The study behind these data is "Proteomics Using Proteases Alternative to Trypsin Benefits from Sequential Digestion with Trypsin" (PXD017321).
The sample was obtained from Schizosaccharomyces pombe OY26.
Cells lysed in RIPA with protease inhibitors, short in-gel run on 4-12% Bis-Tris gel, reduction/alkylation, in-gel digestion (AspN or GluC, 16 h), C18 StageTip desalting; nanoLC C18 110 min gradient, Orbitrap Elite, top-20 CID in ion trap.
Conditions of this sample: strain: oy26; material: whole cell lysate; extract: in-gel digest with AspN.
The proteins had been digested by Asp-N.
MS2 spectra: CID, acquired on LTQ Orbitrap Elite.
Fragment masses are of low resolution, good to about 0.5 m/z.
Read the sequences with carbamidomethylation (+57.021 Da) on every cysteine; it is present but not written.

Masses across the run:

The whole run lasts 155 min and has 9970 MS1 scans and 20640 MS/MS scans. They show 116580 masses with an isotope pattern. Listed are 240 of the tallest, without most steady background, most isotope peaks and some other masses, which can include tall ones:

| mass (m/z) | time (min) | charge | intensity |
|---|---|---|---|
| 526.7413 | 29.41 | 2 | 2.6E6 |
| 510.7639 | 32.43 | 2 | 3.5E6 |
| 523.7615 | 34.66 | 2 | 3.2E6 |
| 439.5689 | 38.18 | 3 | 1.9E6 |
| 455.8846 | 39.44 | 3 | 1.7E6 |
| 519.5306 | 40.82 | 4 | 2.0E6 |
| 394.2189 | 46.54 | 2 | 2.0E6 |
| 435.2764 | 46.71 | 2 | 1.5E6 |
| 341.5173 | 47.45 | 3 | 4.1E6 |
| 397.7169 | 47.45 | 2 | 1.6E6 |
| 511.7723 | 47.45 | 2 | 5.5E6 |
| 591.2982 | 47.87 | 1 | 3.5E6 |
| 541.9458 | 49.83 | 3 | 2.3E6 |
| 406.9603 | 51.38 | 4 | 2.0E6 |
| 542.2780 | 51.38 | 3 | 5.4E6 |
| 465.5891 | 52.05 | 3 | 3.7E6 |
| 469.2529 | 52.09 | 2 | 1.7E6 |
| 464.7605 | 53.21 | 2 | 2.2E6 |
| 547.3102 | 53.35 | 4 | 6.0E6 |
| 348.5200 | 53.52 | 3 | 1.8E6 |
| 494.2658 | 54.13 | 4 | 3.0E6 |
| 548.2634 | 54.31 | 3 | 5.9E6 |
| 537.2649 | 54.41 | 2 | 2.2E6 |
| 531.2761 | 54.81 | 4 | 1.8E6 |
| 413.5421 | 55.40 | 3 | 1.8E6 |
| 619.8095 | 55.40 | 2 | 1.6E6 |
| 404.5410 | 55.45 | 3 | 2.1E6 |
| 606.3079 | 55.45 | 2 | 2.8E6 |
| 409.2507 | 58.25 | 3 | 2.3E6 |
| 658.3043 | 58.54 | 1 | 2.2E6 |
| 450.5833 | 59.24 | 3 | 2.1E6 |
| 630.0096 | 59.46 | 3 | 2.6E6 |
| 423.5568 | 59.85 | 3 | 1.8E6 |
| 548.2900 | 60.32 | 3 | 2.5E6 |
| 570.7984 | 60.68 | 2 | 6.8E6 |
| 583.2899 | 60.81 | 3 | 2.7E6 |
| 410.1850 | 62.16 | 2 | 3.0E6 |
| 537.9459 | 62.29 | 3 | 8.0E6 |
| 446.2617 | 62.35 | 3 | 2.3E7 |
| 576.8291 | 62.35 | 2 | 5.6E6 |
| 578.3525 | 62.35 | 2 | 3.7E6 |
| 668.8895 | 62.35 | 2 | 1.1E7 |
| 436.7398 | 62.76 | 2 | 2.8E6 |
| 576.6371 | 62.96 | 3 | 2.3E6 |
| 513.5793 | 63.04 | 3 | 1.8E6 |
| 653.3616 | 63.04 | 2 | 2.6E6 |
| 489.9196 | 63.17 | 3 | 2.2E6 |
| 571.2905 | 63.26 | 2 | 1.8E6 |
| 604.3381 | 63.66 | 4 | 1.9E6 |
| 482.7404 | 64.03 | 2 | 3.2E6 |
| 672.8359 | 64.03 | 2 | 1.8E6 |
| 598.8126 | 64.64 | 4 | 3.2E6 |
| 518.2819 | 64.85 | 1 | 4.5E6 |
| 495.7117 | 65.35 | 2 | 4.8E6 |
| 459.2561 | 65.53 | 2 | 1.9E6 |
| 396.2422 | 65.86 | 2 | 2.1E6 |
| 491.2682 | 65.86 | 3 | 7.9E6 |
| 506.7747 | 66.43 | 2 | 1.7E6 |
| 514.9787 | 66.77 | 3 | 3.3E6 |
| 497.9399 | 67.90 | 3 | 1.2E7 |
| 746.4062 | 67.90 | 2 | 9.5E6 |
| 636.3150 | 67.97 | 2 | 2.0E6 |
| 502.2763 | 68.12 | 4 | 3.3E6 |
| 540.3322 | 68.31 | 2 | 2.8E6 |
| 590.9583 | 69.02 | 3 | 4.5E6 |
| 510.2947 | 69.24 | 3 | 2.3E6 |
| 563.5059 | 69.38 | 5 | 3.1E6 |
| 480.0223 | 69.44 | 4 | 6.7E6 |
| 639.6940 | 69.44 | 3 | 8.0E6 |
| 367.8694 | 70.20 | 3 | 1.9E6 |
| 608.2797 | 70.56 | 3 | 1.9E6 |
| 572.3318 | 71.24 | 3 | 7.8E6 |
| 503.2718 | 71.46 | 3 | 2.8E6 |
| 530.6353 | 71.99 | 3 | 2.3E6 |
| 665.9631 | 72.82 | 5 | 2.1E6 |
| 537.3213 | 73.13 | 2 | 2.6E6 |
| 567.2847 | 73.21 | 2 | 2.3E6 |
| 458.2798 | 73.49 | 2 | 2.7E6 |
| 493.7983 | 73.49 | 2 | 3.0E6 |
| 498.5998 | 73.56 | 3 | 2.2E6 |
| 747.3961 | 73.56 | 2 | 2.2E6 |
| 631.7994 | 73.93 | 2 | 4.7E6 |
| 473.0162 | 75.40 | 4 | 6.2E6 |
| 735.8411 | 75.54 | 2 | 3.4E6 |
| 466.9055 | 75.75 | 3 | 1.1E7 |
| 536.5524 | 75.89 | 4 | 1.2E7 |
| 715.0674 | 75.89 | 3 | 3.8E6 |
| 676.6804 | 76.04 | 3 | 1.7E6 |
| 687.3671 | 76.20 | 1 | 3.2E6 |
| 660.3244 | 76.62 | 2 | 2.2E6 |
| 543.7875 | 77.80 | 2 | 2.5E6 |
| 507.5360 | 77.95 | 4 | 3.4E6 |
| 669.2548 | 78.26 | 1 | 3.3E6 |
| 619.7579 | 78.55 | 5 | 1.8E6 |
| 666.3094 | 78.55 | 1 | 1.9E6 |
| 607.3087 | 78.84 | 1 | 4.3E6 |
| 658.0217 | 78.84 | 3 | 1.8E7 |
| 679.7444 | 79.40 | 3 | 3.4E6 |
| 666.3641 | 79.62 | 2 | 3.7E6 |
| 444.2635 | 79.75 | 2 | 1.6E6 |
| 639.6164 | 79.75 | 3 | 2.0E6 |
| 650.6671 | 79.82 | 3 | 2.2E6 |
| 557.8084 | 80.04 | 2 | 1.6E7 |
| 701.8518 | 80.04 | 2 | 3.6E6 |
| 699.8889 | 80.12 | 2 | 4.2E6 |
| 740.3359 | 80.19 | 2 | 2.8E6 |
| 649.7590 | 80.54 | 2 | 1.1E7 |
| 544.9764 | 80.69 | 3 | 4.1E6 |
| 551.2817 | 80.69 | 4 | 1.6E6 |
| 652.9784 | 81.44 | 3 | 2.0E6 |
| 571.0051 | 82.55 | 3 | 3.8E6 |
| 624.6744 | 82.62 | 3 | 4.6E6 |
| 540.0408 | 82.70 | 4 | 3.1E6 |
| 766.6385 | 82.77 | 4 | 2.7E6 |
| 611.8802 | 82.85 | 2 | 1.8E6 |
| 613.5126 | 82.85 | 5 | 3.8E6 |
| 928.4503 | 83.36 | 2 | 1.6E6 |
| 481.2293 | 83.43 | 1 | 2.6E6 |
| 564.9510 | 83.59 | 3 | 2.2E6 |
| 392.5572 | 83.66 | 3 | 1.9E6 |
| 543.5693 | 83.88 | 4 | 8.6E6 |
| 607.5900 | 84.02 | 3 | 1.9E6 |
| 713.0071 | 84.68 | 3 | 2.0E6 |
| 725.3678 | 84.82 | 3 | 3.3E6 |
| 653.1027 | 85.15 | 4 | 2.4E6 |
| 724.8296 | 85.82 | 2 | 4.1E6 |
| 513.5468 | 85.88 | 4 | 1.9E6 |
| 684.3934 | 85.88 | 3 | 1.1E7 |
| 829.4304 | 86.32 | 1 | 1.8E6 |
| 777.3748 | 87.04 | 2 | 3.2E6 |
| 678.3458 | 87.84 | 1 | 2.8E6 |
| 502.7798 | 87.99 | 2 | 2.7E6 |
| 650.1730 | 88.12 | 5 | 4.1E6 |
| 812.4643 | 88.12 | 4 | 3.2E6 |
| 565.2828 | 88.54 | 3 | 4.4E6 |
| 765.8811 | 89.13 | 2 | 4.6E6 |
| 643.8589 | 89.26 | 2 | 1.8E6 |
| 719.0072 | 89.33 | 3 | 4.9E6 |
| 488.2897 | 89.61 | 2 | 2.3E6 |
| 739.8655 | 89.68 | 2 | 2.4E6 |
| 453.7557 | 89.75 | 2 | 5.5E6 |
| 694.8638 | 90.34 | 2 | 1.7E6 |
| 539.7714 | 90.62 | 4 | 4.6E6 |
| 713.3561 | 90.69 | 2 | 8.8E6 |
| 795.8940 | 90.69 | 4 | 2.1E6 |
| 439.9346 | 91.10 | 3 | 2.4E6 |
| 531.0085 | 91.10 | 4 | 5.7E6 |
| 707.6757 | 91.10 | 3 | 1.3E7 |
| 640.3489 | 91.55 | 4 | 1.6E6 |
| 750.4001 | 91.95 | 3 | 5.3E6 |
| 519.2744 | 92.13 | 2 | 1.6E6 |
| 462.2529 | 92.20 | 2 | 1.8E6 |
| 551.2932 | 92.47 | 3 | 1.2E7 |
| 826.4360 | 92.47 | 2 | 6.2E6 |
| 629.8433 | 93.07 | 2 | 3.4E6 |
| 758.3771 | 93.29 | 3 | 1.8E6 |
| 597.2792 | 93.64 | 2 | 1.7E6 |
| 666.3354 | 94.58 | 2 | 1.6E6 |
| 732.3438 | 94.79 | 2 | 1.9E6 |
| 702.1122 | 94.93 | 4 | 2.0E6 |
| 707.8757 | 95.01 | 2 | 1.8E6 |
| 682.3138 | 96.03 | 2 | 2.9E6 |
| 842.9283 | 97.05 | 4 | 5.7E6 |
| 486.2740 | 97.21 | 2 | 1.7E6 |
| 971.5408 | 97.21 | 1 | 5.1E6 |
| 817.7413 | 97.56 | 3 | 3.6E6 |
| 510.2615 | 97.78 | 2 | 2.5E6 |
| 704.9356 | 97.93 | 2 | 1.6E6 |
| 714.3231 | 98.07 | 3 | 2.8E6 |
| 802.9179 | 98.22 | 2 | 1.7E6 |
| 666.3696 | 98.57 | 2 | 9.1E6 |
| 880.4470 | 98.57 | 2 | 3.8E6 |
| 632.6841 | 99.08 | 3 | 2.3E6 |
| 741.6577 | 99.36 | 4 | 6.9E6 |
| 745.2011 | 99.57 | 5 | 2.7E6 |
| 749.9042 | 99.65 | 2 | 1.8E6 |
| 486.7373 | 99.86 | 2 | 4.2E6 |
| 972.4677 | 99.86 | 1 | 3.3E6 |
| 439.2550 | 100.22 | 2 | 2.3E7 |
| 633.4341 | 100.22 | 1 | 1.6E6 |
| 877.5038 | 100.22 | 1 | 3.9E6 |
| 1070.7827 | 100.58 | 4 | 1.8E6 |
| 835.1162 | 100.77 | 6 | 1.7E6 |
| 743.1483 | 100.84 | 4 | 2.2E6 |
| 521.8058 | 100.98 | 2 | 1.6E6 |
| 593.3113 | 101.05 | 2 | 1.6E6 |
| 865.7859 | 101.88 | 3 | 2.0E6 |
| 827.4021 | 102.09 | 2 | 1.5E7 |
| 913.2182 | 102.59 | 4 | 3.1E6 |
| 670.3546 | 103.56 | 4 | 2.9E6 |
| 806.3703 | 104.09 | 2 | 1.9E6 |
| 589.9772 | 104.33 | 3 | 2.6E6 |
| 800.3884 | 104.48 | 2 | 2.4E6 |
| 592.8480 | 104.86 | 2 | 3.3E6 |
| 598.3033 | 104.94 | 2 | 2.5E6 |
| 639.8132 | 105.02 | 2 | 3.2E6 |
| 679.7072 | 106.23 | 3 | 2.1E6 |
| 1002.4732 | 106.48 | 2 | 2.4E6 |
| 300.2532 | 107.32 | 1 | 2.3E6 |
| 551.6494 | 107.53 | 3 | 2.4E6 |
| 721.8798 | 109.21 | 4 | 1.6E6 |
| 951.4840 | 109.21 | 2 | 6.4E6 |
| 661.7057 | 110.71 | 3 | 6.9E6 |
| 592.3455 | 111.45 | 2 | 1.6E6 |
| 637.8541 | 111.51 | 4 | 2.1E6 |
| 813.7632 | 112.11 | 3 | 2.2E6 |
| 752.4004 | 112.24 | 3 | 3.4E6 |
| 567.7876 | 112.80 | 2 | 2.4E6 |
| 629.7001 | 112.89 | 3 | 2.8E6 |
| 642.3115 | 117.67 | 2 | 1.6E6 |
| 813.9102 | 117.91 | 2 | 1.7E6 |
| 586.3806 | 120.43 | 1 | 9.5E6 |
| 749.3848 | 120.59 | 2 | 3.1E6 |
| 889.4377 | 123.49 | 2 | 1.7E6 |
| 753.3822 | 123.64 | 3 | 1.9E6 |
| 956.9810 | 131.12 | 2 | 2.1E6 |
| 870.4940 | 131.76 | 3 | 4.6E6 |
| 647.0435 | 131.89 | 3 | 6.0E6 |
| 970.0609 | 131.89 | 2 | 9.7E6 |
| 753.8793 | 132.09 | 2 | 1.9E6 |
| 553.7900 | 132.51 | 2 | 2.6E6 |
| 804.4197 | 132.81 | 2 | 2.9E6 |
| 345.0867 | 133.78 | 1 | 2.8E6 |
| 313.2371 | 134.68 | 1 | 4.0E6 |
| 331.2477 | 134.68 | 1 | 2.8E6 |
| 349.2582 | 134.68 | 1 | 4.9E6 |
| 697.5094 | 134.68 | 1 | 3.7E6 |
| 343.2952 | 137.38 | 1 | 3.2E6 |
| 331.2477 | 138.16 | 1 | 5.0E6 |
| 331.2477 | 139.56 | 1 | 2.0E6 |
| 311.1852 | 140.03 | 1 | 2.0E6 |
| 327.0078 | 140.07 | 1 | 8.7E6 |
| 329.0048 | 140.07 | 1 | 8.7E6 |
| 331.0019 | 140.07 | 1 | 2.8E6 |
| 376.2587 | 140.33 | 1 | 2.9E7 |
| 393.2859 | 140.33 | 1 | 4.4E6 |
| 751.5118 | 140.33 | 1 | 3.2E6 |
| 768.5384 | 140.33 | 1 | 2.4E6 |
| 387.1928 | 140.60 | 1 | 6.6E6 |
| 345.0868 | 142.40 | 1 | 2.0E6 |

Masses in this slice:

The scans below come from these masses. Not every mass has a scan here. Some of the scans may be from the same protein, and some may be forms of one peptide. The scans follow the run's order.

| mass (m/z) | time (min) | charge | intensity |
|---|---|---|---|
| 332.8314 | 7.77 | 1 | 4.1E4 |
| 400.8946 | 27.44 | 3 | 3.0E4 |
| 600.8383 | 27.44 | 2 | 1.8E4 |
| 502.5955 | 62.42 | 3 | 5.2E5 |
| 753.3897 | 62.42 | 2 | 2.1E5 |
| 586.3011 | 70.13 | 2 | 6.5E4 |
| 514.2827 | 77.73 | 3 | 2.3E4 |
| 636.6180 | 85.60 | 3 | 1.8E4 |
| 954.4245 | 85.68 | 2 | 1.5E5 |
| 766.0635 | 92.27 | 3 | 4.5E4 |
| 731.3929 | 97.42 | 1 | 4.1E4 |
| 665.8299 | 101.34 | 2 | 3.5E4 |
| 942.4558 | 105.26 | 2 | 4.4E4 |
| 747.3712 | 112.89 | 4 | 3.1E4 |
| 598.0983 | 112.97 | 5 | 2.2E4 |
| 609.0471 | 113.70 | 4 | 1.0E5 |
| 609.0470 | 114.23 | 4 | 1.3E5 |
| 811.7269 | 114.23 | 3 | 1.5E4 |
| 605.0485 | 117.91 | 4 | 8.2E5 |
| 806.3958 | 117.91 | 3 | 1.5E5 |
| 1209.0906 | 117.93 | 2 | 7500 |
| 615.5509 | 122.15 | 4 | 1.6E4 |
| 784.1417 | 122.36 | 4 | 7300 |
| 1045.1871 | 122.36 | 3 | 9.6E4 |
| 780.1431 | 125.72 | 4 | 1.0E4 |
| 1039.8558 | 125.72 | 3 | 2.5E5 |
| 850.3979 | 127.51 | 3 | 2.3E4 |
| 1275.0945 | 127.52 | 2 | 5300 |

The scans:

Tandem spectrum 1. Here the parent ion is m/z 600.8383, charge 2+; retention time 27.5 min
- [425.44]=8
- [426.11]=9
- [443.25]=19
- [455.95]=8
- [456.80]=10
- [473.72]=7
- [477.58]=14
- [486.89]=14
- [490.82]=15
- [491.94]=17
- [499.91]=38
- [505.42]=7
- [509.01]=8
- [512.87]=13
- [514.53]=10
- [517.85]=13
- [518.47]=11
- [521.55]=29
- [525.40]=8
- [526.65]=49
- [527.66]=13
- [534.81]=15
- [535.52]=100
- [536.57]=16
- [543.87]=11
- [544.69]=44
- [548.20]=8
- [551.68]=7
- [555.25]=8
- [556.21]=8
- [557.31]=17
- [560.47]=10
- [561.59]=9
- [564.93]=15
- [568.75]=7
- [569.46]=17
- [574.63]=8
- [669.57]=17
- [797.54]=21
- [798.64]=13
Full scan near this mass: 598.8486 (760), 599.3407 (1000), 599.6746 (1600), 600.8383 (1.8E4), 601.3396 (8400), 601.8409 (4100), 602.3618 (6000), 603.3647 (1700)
Sequence: SAKRPEKSNAI [almost certain, 99%]
Peaks accounted for: b4-H2O at 425.44, b4 at 443.25, b9 2+ at 499.91, b10 2+ at 535.52, b6 at 669.57, b7 at 797.54, b7 isotope at 798.64

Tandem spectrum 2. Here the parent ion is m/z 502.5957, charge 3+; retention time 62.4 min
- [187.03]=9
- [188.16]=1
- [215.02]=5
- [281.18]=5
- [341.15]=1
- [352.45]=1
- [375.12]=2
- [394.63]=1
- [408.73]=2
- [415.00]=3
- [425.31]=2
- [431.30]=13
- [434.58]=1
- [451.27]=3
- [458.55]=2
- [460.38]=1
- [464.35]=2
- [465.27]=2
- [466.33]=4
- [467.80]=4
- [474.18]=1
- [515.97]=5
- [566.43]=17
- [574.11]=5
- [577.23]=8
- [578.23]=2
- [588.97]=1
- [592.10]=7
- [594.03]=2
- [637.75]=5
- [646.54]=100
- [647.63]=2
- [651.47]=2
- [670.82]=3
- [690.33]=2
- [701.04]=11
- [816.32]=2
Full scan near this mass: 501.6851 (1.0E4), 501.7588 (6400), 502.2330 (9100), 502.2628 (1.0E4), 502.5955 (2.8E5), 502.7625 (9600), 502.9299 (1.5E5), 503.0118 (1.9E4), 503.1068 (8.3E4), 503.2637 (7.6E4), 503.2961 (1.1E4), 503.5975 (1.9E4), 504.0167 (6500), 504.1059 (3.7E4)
Sequence: DVCTARIISREVS [almost certain, 99%]
Peaks accounted for: a2 or y2-H2O at 187.03, b2 at 215.02, b3 at 375.12, b7 2+ at 408.73, y11 3+ at 431.30, y9 2+ at 515.97, y10 2+ at 566.43, y5 at 577.23, y5 isotope at 578.23, y11 2+ at 646.54, b11 2+ at 651.47, y6 at 690.33, b12 2+ at 701.04

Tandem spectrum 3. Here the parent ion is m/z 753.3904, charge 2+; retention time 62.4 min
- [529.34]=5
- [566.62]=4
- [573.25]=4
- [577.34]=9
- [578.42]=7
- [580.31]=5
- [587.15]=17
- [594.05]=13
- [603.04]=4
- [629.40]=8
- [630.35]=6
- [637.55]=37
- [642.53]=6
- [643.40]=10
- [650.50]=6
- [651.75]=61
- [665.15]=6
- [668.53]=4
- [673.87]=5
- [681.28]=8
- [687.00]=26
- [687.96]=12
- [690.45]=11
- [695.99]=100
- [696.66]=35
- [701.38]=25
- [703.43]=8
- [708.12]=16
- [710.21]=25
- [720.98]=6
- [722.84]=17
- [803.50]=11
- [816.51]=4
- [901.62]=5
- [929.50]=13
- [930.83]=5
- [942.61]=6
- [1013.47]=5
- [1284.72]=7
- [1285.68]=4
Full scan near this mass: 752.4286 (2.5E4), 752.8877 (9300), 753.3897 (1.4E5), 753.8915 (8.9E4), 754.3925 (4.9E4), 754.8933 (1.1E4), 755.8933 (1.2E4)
Same neutral mass as scan 2, at another charge and at about the same time. Shared peaks include scan 2's b11 2+, y5 and y6.
Sequence: DVCTARIISREVS [almost certain, 99%]
Peaks accounted for: b5-H2O at 529.34, y5 at 577.34, b10 2+ at 587.15, y11-H2O 2+ at 637.55, b11 2+ at 651.75, y12-H2O 2+ at 687.00, y6 at 690.45, y12 2+ at 695.99, b6 at 703.43, y7 at 803.50, b7 at 816.51, a8 at 901.62, b8 at 929.50, y8-NH3 at 942.61, b11-NH3 at 1284.72, b11-NH3 isotope at 1285.68

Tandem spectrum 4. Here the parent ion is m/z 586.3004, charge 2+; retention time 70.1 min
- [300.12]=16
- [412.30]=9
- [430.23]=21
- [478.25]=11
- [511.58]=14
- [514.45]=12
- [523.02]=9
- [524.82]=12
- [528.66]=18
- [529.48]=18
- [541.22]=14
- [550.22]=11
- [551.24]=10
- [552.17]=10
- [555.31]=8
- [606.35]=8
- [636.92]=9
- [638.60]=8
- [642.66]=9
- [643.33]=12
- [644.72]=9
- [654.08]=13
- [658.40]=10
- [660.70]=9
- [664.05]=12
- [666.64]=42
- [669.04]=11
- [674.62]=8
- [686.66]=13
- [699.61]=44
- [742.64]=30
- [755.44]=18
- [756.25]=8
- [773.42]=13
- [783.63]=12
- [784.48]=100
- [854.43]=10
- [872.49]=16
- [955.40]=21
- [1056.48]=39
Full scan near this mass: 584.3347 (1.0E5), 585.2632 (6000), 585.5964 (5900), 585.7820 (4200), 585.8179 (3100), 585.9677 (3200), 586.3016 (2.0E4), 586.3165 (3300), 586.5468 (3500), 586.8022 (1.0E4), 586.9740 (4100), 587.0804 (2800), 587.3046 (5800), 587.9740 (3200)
Sequence: DAIVDEVGRTP [almost certain, 98%]
Peaks accounted for: b3 at 300.12, y4-H2O at 412.30, y4 at 430.23, b5 at 514.45, b6 at 643.33, y6 at 658.40, y7-H2O at 755.44, y7-H2O isotope at 756.25, y7 at 773.42, y8-H2O at 854.43, y8 at 872.49, b9 at 955.40, y10 or b10 at 1056.48

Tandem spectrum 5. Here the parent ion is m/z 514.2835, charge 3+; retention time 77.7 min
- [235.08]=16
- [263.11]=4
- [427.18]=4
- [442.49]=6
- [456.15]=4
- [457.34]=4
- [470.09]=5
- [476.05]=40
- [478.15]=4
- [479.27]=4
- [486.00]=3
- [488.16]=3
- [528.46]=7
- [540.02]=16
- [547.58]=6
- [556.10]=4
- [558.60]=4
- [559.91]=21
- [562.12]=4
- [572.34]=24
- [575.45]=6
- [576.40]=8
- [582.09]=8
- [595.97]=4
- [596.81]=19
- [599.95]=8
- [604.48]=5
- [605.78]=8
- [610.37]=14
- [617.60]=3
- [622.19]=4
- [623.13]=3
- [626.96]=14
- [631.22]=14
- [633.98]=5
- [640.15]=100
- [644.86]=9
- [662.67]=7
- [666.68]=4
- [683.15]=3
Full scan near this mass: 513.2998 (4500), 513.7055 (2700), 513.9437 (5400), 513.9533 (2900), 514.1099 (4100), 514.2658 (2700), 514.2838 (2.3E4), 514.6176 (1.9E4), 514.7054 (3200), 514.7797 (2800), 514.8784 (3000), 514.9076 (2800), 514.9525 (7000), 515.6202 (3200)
Sequence: DFSLFEKVVSKNK [almost certain, 99%]
Peaks accounted for: a2 at 235.08, b2 at 263.11, y12 3+ or y4 at 476.05, y9 2+ at 540.02, y5 at 575.45, y10 2+ at 596.81, b5 at 610.37, y11 2+ at 640.15

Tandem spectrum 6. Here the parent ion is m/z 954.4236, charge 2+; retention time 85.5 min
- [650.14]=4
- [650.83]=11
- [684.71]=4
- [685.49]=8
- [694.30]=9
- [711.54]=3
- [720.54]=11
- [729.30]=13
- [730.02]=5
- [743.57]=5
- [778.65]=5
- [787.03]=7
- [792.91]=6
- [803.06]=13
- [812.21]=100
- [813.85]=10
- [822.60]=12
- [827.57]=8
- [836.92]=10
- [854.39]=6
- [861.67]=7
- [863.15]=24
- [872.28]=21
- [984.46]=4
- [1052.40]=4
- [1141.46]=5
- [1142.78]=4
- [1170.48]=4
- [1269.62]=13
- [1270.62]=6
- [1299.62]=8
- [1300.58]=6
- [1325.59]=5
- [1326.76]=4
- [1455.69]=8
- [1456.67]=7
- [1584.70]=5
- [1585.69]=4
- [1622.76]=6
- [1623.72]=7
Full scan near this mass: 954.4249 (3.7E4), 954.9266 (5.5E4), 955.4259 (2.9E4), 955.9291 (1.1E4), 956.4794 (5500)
Sequence: DAVPAEGSEREQWESAF [almost certain, 99%]
Peaks accounted for: y14-H2O 2+ at 803.06, y14 2+ at 812.21, b15-H2O 2+ at 827.57, y15 2+ at 861.67, b16-H2O 2+ at 863.15, b16 2+ at 872.28, a10 at 984.46, y8 at 1052.40, b11 at 1141.46, b12 at 1269.62, b12 isotope at 1270.62, y11 at 1325.59, y11 isotope at 1326.76, b13 at 1455.69, b13 isotope at 1456.67, b14 at 1584.70, b14 isotope at 1585.69, y14 at 1622.76, y14 isotope at 1623.72

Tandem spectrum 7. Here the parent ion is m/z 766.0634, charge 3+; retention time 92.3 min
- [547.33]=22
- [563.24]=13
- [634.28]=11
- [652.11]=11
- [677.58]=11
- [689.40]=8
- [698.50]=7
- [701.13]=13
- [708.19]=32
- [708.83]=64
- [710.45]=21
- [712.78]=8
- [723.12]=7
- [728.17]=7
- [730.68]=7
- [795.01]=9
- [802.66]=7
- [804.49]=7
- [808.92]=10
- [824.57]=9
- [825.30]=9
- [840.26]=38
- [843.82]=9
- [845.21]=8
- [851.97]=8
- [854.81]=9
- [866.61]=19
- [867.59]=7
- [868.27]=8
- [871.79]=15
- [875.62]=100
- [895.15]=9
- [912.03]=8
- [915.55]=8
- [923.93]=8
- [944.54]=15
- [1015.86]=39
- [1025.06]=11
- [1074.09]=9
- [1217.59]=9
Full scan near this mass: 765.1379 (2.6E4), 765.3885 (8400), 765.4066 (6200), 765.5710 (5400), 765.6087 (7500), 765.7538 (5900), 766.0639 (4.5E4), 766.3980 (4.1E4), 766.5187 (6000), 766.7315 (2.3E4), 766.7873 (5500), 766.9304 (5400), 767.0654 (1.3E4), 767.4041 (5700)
Sequence: DNIYRLAQSGVKYVAAPGGSVM [highly likely, 90%]
Peaks accounted for: y6 at 547.33, a5 at 634.28, y19 3+ at 652.11, y8 at 689.40, b14 2+ at 804.49, y17-H2O 2+ at 808.92, b15 2+ at 840.26, b16-H2O 2+ at 866.61, b16 2+ at 875.62, b17 2+ at 923.93, b20-H2O 2+ at 1015.86, b21 2+ at 1074.09, b11 at 1217.59

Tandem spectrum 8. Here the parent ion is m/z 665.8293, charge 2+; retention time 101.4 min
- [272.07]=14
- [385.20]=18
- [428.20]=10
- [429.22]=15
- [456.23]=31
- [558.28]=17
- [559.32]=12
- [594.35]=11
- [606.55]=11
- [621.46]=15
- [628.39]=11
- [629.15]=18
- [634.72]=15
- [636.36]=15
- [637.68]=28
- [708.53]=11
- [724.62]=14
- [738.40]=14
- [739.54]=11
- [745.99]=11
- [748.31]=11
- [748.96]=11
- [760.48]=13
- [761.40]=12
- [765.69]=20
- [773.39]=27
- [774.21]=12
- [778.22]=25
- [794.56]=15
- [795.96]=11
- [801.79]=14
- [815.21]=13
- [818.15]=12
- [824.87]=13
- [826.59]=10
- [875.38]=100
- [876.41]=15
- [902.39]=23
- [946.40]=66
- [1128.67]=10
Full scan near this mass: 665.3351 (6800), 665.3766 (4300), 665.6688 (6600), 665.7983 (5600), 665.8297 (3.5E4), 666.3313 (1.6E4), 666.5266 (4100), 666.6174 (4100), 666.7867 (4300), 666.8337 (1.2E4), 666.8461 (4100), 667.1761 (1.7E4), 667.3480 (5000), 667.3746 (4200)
Sequence: DGVIAPGYEPEAL [almost certain, 99%]
Peaks accounted for: b3 at 272.07, b4 at 385.20, a5 at 428.20, y4 at 429.22, b5 at 456.23, y5 at 558.28, b8 at 773.39, b8 isotope at 774.21, y7 at 778.22, y8 at 875.38, y8 isotope at 876.41, b9 at 902.39, y9 at 946.40

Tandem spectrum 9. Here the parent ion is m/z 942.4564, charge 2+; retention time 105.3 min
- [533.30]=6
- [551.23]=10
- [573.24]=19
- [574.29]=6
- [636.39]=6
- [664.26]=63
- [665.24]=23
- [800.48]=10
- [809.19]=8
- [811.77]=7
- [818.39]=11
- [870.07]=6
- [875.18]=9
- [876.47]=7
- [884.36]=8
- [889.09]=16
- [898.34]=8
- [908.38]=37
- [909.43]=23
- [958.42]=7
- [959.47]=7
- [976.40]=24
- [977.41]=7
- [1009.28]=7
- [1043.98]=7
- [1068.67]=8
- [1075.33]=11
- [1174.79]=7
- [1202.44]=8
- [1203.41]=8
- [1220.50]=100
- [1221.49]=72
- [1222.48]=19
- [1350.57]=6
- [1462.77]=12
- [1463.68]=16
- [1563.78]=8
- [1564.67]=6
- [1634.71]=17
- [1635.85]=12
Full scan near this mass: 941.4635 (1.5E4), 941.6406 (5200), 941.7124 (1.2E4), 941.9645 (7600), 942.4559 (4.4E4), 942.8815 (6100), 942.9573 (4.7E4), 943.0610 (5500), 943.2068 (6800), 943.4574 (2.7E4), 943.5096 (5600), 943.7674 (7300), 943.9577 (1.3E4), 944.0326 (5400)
Sequence: DCKFLPNTPYLLTACA [almost certain, 99%]
Peaks accounted for: b4-H2O at 533.30, b4 at 551.23, a5 at 636.39, b5 at 664.26, b5 isotope at 665.24, b14 2+ at 818.39, b15 2+ at 898.34, y8 at 908.38, y8 isotope at 909.43, b8-H2O at 958.42, b8-NH3 at 959.47, b8 at 976.40, b8 isotope at 977.41, y11 at 1220.50, y11 isotope at 1221.49, b12 at 1462.77, y13-NH3 at 1463.68, b13 at 1563.78, b13 isotope at 1564.67, b14 at 1634.71, b14 isotope at 1635.85

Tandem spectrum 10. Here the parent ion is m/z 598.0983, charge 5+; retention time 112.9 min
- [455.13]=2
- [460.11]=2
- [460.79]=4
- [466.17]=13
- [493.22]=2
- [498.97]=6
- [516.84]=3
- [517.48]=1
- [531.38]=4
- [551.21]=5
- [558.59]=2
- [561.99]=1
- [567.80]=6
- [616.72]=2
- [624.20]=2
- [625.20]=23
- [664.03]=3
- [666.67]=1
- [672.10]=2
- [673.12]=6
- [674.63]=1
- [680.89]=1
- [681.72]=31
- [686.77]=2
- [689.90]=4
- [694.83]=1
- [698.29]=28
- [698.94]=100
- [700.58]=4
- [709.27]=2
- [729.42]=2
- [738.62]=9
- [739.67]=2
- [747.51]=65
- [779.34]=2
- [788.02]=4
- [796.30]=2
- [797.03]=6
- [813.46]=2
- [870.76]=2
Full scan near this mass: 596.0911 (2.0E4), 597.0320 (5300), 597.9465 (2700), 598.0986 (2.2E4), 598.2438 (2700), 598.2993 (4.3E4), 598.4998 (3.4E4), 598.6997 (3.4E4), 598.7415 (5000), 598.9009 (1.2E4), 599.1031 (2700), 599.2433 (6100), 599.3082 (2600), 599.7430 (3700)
Sequence: DQAVRDTANEFNMVFSEIPLRLFHH [highly likely, 90%]
Peaks accounted for: y8 2+ at 516.84, y10 2+ at 625.20, b12 2+ at 681.72, y11 2+ at 698.29, y13 2+ at 813.46

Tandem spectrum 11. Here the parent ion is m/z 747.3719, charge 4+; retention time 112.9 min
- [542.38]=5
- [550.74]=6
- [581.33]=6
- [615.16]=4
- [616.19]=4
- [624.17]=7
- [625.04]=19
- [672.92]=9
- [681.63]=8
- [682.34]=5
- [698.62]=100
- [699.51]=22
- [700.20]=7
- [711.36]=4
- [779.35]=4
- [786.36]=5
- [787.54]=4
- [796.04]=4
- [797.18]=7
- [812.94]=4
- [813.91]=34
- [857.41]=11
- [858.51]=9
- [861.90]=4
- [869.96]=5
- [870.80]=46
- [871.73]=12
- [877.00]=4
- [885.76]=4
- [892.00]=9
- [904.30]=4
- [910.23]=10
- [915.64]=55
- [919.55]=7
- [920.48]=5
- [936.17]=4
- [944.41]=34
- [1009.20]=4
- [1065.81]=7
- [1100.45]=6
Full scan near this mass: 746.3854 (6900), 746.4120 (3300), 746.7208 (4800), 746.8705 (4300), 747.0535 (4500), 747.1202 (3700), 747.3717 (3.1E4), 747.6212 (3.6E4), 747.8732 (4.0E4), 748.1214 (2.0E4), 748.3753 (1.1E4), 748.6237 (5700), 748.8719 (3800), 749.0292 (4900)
The same neutral mass as scan 10, at another charge and at about the same time. Shared peaks include that scan's b12 2+, y10 2+, y11 2+ and y13 2+.
Sequence: DQAVRDTANEFNMVFSEIPLRLFHH [highly likely, 90%]
Peaks accounted for: y10 2+ at 625.04, b12 2+ at 681.63, y11 2+ at 698.62, b7 at 786.36, y13 2+ at 813.91, b8 at 857.41, b15 2+ at 869.96, y14 2+ at 870.80, y7 at 919.55, y7 isotope at 920.48, y15 2+ at 944.41, y17 2+ at 1065.81, b10 at 1100.45

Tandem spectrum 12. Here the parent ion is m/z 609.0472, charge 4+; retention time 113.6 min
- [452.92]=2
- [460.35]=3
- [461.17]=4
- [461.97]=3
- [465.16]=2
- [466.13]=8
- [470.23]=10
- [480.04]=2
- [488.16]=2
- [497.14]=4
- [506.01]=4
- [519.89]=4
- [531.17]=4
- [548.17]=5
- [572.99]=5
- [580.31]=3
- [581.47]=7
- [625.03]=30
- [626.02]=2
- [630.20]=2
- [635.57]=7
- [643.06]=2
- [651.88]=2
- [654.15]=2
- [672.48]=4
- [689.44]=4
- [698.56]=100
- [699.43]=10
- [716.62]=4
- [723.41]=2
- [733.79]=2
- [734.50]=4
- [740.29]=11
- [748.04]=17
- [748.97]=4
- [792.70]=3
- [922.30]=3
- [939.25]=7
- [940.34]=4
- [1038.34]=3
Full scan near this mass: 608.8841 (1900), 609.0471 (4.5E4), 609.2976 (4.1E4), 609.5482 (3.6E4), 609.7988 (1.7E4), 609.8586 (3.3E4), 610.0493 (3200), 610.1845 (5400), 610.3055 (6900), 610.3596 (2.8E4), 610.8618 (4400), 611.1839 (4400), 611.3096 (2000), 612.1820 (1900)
Sequence: DTANEFNM(ox)VFSEIPLRLFHH [highly likely, 90%]
Peaks accounted for: y11 3+ at 466.13, b8 2+ at 470.23, b5 at 531.17, y10 2+ at 625.03, y11 2+ at 698.56, y12 2+ at 748.04, b8-NH3 at 922.30, b8 at 939.25, b8 isotope at 940.34, b9 at 1038.34

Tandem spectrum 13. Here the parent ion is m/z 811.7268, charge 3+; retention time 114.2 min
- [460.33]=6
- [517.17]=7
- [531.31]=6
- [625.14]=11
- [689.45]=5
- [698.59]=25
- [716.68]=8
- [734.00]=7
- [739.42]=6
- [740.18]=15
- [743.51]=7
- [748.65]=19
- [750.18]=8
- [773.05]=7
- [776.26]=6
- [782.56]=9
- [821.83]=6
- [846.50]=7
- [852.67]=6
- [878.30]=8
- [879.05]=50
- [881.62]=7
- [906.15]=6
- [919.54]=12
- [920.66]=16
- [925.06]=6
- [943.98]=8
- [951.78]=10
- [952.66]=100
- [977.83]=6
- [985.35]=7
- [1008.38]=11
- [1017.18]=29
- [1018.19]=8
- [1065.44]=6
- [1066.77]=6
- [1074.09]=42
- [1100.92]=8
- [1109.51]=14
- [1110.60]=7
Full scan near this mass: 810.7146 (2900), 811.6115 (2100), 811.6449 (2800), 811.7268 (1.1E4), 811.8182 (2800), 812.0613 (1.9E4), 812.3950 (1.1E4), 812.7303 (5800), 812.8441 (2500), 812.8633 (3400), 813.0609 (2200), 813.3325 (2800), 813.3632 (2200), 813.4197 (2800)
The same neutral mass as scan 12, in a different charge state. Shared peaks include that scan's b5, y10 2+ and y11 2+.
Sequence: DTANEFNM(ox)VFSEIPLRLFHH [highly likely, 90%]
Peaks accounted for: b5 at 531.31, y10 2+ at 625.14, y11 2+ at 698.59, y7 at 919.54, y15 2+ at 951.78, y18 2+ at 1109.51

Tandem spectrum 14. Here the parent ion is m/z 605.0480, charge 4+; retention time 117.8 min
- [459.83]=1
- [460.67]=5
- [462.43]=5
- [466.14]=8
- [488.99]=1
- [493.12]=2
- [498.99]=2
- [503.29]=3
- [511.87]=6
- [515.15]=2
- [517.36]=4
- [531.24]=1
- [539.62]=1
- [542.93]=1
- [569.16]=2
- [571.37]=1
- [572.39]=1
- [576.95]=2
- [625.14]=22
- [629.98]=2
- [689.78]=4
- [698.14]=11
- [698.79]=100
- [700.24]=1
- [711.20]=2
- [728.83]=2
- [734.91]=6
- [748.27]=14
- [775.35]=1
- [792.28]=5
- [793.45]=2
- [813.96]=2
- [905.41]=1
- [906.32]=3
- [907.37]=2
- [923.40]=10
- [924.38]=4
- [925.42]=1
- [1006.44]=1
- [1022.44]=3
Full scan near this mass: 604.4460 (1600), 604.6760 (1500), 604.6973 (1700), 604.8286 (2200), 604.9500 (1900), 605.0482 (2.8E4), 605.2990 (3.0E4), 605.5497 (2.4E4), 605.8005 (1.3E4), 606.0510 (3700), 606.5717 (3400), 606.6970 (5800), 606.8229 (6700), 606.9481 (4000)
Against scan 12, the neutral mass is about 16.00 Da lighter. The peaks in common include scan 12's y10 2+, y11 2+, y11 3+ and y12 2+. Shifted by that mass: scan 12's b8 to 923.40, b9 to 1022.44.
Sequence: DTANEFNMVFSEIPLRLFHH [highly likely, 90%]
Peaks accounted for: y11 3+ at 466.14, y10 2+ at 625.14, y15 3+ at 629.98, y11 2+ at 698.79, y12 2+ at 748.27, b7 at 792.28, b7 isotope at 793.45, b8-NH3 at 906.32, b8-NH3 isotope at 907.37, b8 at 923.40, b8 isotope at 924.38, b9 at 1022.44

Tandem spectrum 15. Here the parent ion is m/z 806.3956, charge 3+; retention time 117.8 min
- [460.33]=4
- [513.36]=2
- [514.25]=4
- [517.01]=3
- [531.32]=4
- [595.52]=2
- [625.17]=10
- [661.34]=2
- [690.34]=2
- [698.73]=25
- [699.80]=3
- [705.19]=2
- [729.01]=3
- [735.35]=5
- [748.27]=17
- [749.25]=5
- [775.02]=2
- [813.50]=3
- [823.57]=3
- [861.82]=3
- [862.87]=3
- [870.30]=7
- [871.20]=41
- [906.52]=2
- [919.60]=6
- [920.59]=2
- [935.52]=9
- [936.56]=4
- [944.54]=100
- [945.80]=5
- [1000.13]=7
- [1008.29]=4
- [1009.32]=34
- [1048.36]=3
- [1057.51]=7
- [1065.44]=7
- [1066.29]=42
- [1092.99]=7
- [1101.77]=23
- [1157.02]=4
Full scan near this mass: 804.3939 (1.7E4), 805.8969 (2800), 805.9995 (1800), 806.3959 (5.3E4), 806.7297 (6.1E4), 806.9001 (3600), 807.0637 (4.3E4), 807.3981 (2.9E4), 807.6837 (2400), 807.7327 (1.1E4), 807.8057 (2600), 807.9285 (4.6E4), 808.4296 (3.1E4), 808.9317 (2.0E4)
Same neutral mass as scan 14, at another charge and at about the same time. Shared peaks include scan 14's y10 2+, y11 2+ and y12 2+.
Sequence: DTANEFNMVFSEIPLRLFHH [almost certain, 99%]
Peaks accounted for: b5-NH3 at 514.25, y8 2+ at 517.01, b5 at 531.32, y10 2+ at 625.17, b6-NH3 at 661.34, y11 2+ at 698.73, y12 2+ at 748.27, y13 2+ at 813.50, y7 at 919.60, y7 isotope at 920.59, y17 2+ at 1065.44

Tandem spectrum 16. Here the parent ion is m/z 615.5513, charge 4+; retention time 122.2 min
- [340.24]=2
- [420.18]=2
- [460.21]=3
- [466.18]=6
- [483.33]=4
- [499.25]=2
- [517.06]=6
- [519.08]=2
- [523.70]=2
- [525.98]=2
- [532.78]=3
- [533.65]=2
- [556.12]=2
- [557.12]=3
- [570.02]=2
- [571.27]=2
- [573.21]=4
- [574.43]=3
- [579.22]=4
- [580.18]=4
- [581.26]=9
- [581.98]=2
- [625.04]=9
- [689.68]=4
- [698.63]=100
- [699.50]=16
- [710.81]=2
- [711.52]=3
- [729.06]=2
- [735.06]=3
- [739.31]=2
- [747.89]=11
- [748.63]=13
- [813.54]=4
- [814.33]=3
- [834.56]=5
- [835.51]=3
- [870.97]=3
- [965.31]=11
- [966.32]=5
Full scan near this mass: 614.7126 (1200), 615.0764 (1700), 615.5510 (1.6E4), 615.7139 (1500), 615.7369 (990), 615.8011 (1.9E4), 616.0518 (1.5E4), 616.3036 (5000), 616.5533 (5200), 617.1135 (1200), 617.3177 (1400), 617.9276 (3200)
Relative to scan 15, this peptide measures about 42.01 Da heavier. The peaks in common include scan 15's y10 2+, y11 2+, y12 2+ and y13 2+. Moved by the same mass: that scan's b5 to 573.21.
Sequence: (ac)-DTANEFNMVFSEIPLRLFHH [more likely than not, 75%]
Peaks accounted for: b5-NH3 at 556.12, b5 at 573.21, y9 2+ at 581.26, y10 2+ at 625.04, y11 2+ at 698.63, y12 2+ at 747.89, y13 2+ at 813.54, b8 at 965.31, b8 isotope at 966.32

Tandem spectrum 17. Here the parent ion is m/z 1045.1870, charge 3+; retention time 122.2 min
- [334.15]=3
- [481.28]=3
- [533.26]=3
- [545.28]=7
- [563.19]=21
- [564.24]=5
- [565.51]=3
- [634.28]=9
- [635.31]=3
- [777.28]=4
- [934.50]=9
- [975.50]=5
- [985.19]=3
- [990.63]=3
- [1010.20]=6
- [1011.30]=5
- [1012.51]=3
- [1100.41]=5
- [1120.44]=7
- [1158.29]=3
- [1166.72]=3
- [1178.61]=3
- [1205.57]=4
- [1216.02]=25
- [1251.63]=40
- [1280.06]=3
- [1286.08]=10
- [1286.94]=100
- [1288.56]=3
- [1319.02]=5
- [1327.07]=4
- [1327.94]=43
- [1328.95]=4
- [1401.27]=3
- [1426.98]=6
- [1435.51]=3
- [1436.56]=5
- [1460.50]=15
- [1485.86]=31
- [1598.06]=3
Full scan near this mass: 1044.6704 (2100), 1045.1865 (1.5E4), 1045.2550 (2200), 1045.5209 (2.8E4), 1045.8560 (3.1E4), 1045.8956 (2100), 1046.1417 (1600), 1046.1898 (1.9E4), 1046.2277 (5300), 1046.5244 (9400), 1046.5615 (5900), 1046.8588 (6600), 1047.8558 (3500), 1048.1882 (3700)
Sequence: DAFFPFPDNIYRLAQSGVKYVAAPGGSVM(ox) [highly likely, 85%]
Peaks accounted for: b4 at 481.28, y6-H2O at 545.28, y6 at 563.19, y6 isotope at 564.24, y7 at 634.28, y7 isotope at 635.31, y26 3+ at 934.50, y13 at 1251.63, b23 2+ at 1286.08, y25 2+ at 1327.07, b27 2+ at 1435.51

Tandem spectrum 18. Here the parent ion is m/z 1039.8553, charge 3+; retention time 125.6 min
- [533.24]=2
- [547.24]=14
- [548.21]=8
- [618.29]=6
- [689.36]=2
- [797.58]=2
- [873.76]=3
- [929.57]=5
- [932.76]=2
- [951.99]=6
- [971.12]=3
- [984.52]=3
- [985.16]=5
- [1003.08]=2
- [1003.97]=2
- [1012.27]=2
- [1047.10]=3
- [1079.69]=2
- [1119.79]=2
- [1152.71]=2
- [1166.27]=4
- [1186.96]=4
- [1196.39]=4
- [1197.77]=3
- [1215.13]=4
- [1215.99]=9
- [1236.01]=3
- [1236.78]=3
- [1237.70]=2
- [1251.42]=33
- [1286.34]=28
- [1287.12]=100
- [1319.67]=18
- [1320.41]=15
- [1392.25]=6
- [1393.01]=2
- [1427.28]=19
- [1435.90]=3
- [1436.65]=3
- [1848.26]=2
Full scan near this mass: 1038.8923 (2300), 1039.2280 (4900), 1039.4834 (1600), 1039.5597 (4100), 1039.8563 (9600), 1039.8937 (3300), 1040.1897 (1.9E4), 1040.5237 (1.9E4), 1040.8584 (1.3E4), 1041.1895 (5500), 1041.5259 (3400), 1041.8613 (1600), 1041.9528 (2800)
Compared with scan 17, the neutral mass is about 16.00 Da lighter. Recurring here: that scan's b23 2+. Shifted by that mass: that scan's y6 to 547.24, y7 to 618.29.
Sequence: DAFFPFPDNIYRLAQSGVKYVAAPGGSVM [highly likely, 90%]
Peaks accounted for: y6 at 547.24, y7 at 618.29, y8 at 689.36, b21 2+ at 1215.13, b23 2+ at 1286.34, y25 2+ at 1319.67

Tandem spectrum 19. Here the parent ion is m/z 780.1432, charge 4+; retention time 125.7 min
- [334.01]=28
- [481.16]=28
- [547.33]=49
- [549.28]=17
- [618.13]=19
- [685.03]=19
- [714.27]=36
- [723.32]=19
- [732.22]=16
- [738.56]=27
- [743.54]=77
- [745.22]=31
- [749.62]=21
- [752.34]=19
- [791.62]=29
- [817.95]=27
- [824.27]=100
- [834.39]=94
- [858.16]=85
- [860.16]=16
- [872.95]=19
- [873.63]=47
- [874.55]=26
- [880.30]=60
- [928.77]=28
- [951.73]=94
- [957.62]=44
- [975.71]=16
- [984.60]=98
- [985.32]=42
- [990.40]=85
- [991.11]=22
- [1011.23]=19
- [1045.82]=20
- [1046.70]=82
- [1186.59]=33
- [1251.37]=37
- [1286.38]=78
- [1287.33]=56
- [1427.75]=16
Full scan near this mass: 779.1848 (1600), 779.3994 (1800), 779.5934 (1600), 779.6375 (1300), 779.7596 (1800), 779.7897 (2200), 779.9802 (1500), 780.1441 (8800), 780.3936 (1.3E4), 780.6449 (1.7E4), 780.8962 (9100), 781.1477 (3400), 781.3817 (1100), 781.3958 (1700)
Same neutral mass as scan 18, at another charge and at about the same time. Shared peaks include that scan's b23 2+, y6 and y7.
Sequence: DAFFPFPDNIYRLAQSGVKYVAAPGGSVM [highly likely, 90%]
Peaks accounted for: b3 at 334.01, b4 at 481.16, y6 at 547.33, y7 at 618.13, b19 3+ at 723.32, y16-H2O 2+ at 752.34, y17 2+ at 817.95, b14 2+ or b22 3+ at 834.39, b23 3+ at 858.16, y10 at 951.73, b28 3+ at 990.40, b18-H2O 2+ at 1011.23, b23 2+ at 1286.38

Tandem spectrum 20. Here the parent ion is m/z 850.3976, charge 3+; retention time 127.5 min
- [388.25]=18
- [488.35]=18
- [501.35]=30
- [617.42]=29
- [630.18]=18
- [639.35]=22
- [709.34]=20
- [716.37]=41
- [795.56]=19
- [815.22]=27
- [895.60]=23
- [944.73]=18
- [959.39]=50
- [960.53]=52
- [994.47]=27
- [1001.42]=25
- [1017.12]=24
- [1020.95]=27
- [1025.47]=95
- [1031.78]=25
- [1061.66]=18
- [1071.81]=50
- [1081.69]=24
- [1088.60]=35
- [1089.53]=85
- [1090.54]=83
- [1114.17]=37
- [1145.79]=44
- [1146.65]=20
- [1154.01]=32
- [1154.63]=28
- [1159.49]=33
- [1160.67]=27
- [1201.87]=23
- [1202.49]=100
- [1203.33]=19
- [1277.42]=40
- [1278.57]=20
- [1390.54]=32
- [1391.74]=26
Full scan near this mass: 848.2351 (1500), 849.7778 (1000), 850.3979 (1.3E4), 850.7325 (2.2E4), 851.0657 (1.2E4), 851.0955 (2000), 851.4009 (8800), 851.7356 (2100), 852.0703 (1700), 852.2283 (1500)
Sequence: (ac)-AEEEENQELYIAENEVEEVIK [almost certain, 99%]
Peaks accounted for: y4 at 488.35, b8 2+ or b4 at 501.35, y5 at 617.42, b5 at 630.18, b10 2+ at 639.35, y12-H2O 2+ at 709.34, y6 at 716.37, y8 at 959.39, y16 2+ at 960.53, b8 at 1001.42, y17 2+ at 1025.47, b17 2+ at 1031.78, y9 at 1088.60, y18 2+ at 1089.53, b9 at 1114.17, b19 2+ at 1145.79, y19 2+ at 1154.01, y10 at 1159.49, y10 isotope at 1160.67, b20 2+ at 1202.49, b10 at 1277.42, b10 isotope at 1278.57, b11 at 1390.54, b11 isotope at 1391.74

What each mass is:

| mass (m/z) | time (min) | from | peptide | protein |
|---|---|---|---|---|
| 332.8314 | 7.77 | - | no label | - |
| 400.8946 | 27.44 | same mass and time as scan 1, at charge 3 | SAKRPEKSNAI | ade10 |
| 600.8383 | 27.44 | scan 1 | SAKRPEKSNAI | ade10 |
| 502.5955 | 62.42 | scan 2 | DVCTARIISREVS | ade10 |
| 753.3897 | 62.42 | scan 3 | DVCTARIISREVS | ade10 |
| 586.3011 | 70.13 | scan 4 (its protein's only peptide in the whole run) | DAIVDEVGRTP | SPAC167.05 (rests on one peptide) |
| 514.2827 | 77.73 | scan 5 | DFSLFEKVVSKNK | ade10 |
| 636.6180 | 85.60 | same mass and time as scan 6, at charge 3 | DAVPAEGSEREQWESAF | ade10 |
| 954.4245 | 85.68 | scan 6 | DAVPAEGSEREQWESAF | ade10 |
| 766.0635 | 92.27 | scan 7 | DNIYRLAQSGVKYVAAPGGSVM | ade10 |
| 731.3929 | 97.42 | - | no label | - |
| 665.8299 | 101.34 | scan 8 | DGVIAPGYEPEAL | ade10 |
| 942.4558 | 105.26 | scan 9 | DCKFLPNTPYLLTACA | SPAC25H1.08c |
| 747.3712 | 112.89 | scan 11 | DQAVRDTANEFNMVFSEIPLRLFHH | ade10 |
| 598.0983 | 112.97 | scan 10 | DQAVRDTANEFNMVFSEIPLRLFHH | ade10 |
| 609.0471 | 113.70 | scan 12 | DTANEFNM(ox)VFSEIPLRLFHH | ade10 |
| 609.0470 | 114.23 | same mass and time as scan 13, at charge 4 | DTANEFNM(ox)VFSEIPLRLFHH | ade10 |
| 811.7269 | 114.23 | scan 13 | DTANEFNM(ox)VFSEIPLRLFHH | ade10 |
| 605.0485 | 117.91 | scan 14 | DTANEFNMVFSEIPLRLFHH | ade10 |
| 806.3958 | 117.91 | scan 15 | DTANEFNMVFSEIPLRLFHH | ade10 |
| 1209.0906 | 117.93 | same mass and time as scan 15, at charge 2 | DTANEFNMVFSEIPLRLFHH | ade10 |
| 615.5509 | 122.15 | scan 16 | (ac)-DTANEFNMVFSEIPLRLFHH (uncertain) | ade10, if the peptide is right |
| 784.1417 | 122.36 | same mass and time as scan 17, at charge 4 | DAFFPFPDNIYRLAQSGVKYVAAPGGSVM(ox) | ade10 |
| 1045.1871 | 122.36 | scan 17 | DAFFPFPDNIYRLAQSGVKYVAAPGGSVM(ox) | ade10 |
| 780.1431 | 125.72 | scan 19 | DAFFPFPDNIYRLAQSGVKYVAAPGGSVM | ade10 |
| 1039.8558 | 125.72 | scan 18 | DAFFPFPDNIYRLAQSGVKYVAAPGGSVM | ade10 |
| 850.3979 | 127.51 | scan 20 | (ac)-AEEEENQELYIAENEVEEVIK | SPAC25H1.08c |
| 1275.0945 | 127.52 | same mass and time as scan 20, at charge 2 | (ac)-AEEEENQELYIAENEVEEVIK | SPAC25H1.08c |

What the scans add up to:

- Scans 1, 2, 3, 5, 6, 7, 8, 10, 11, 12, 13, 14, 15, 17, 18 and 19: 9 peptides of Bifunctional purine biosynthesis protein ade10 (ade10, O74928). These scans cover residues 318-343, 388-400, 473-483, 489-505 and 532-585 of its 585 residues. Scan 16 may belong here too.
- Scans 9 and 20: 2 peptides of Uncharacterized WD repeat-containing protein C25H1.08c (SPAC25H1.08c, O13982). These scans cover residues 2-22 and 331-346 of its 399 residues.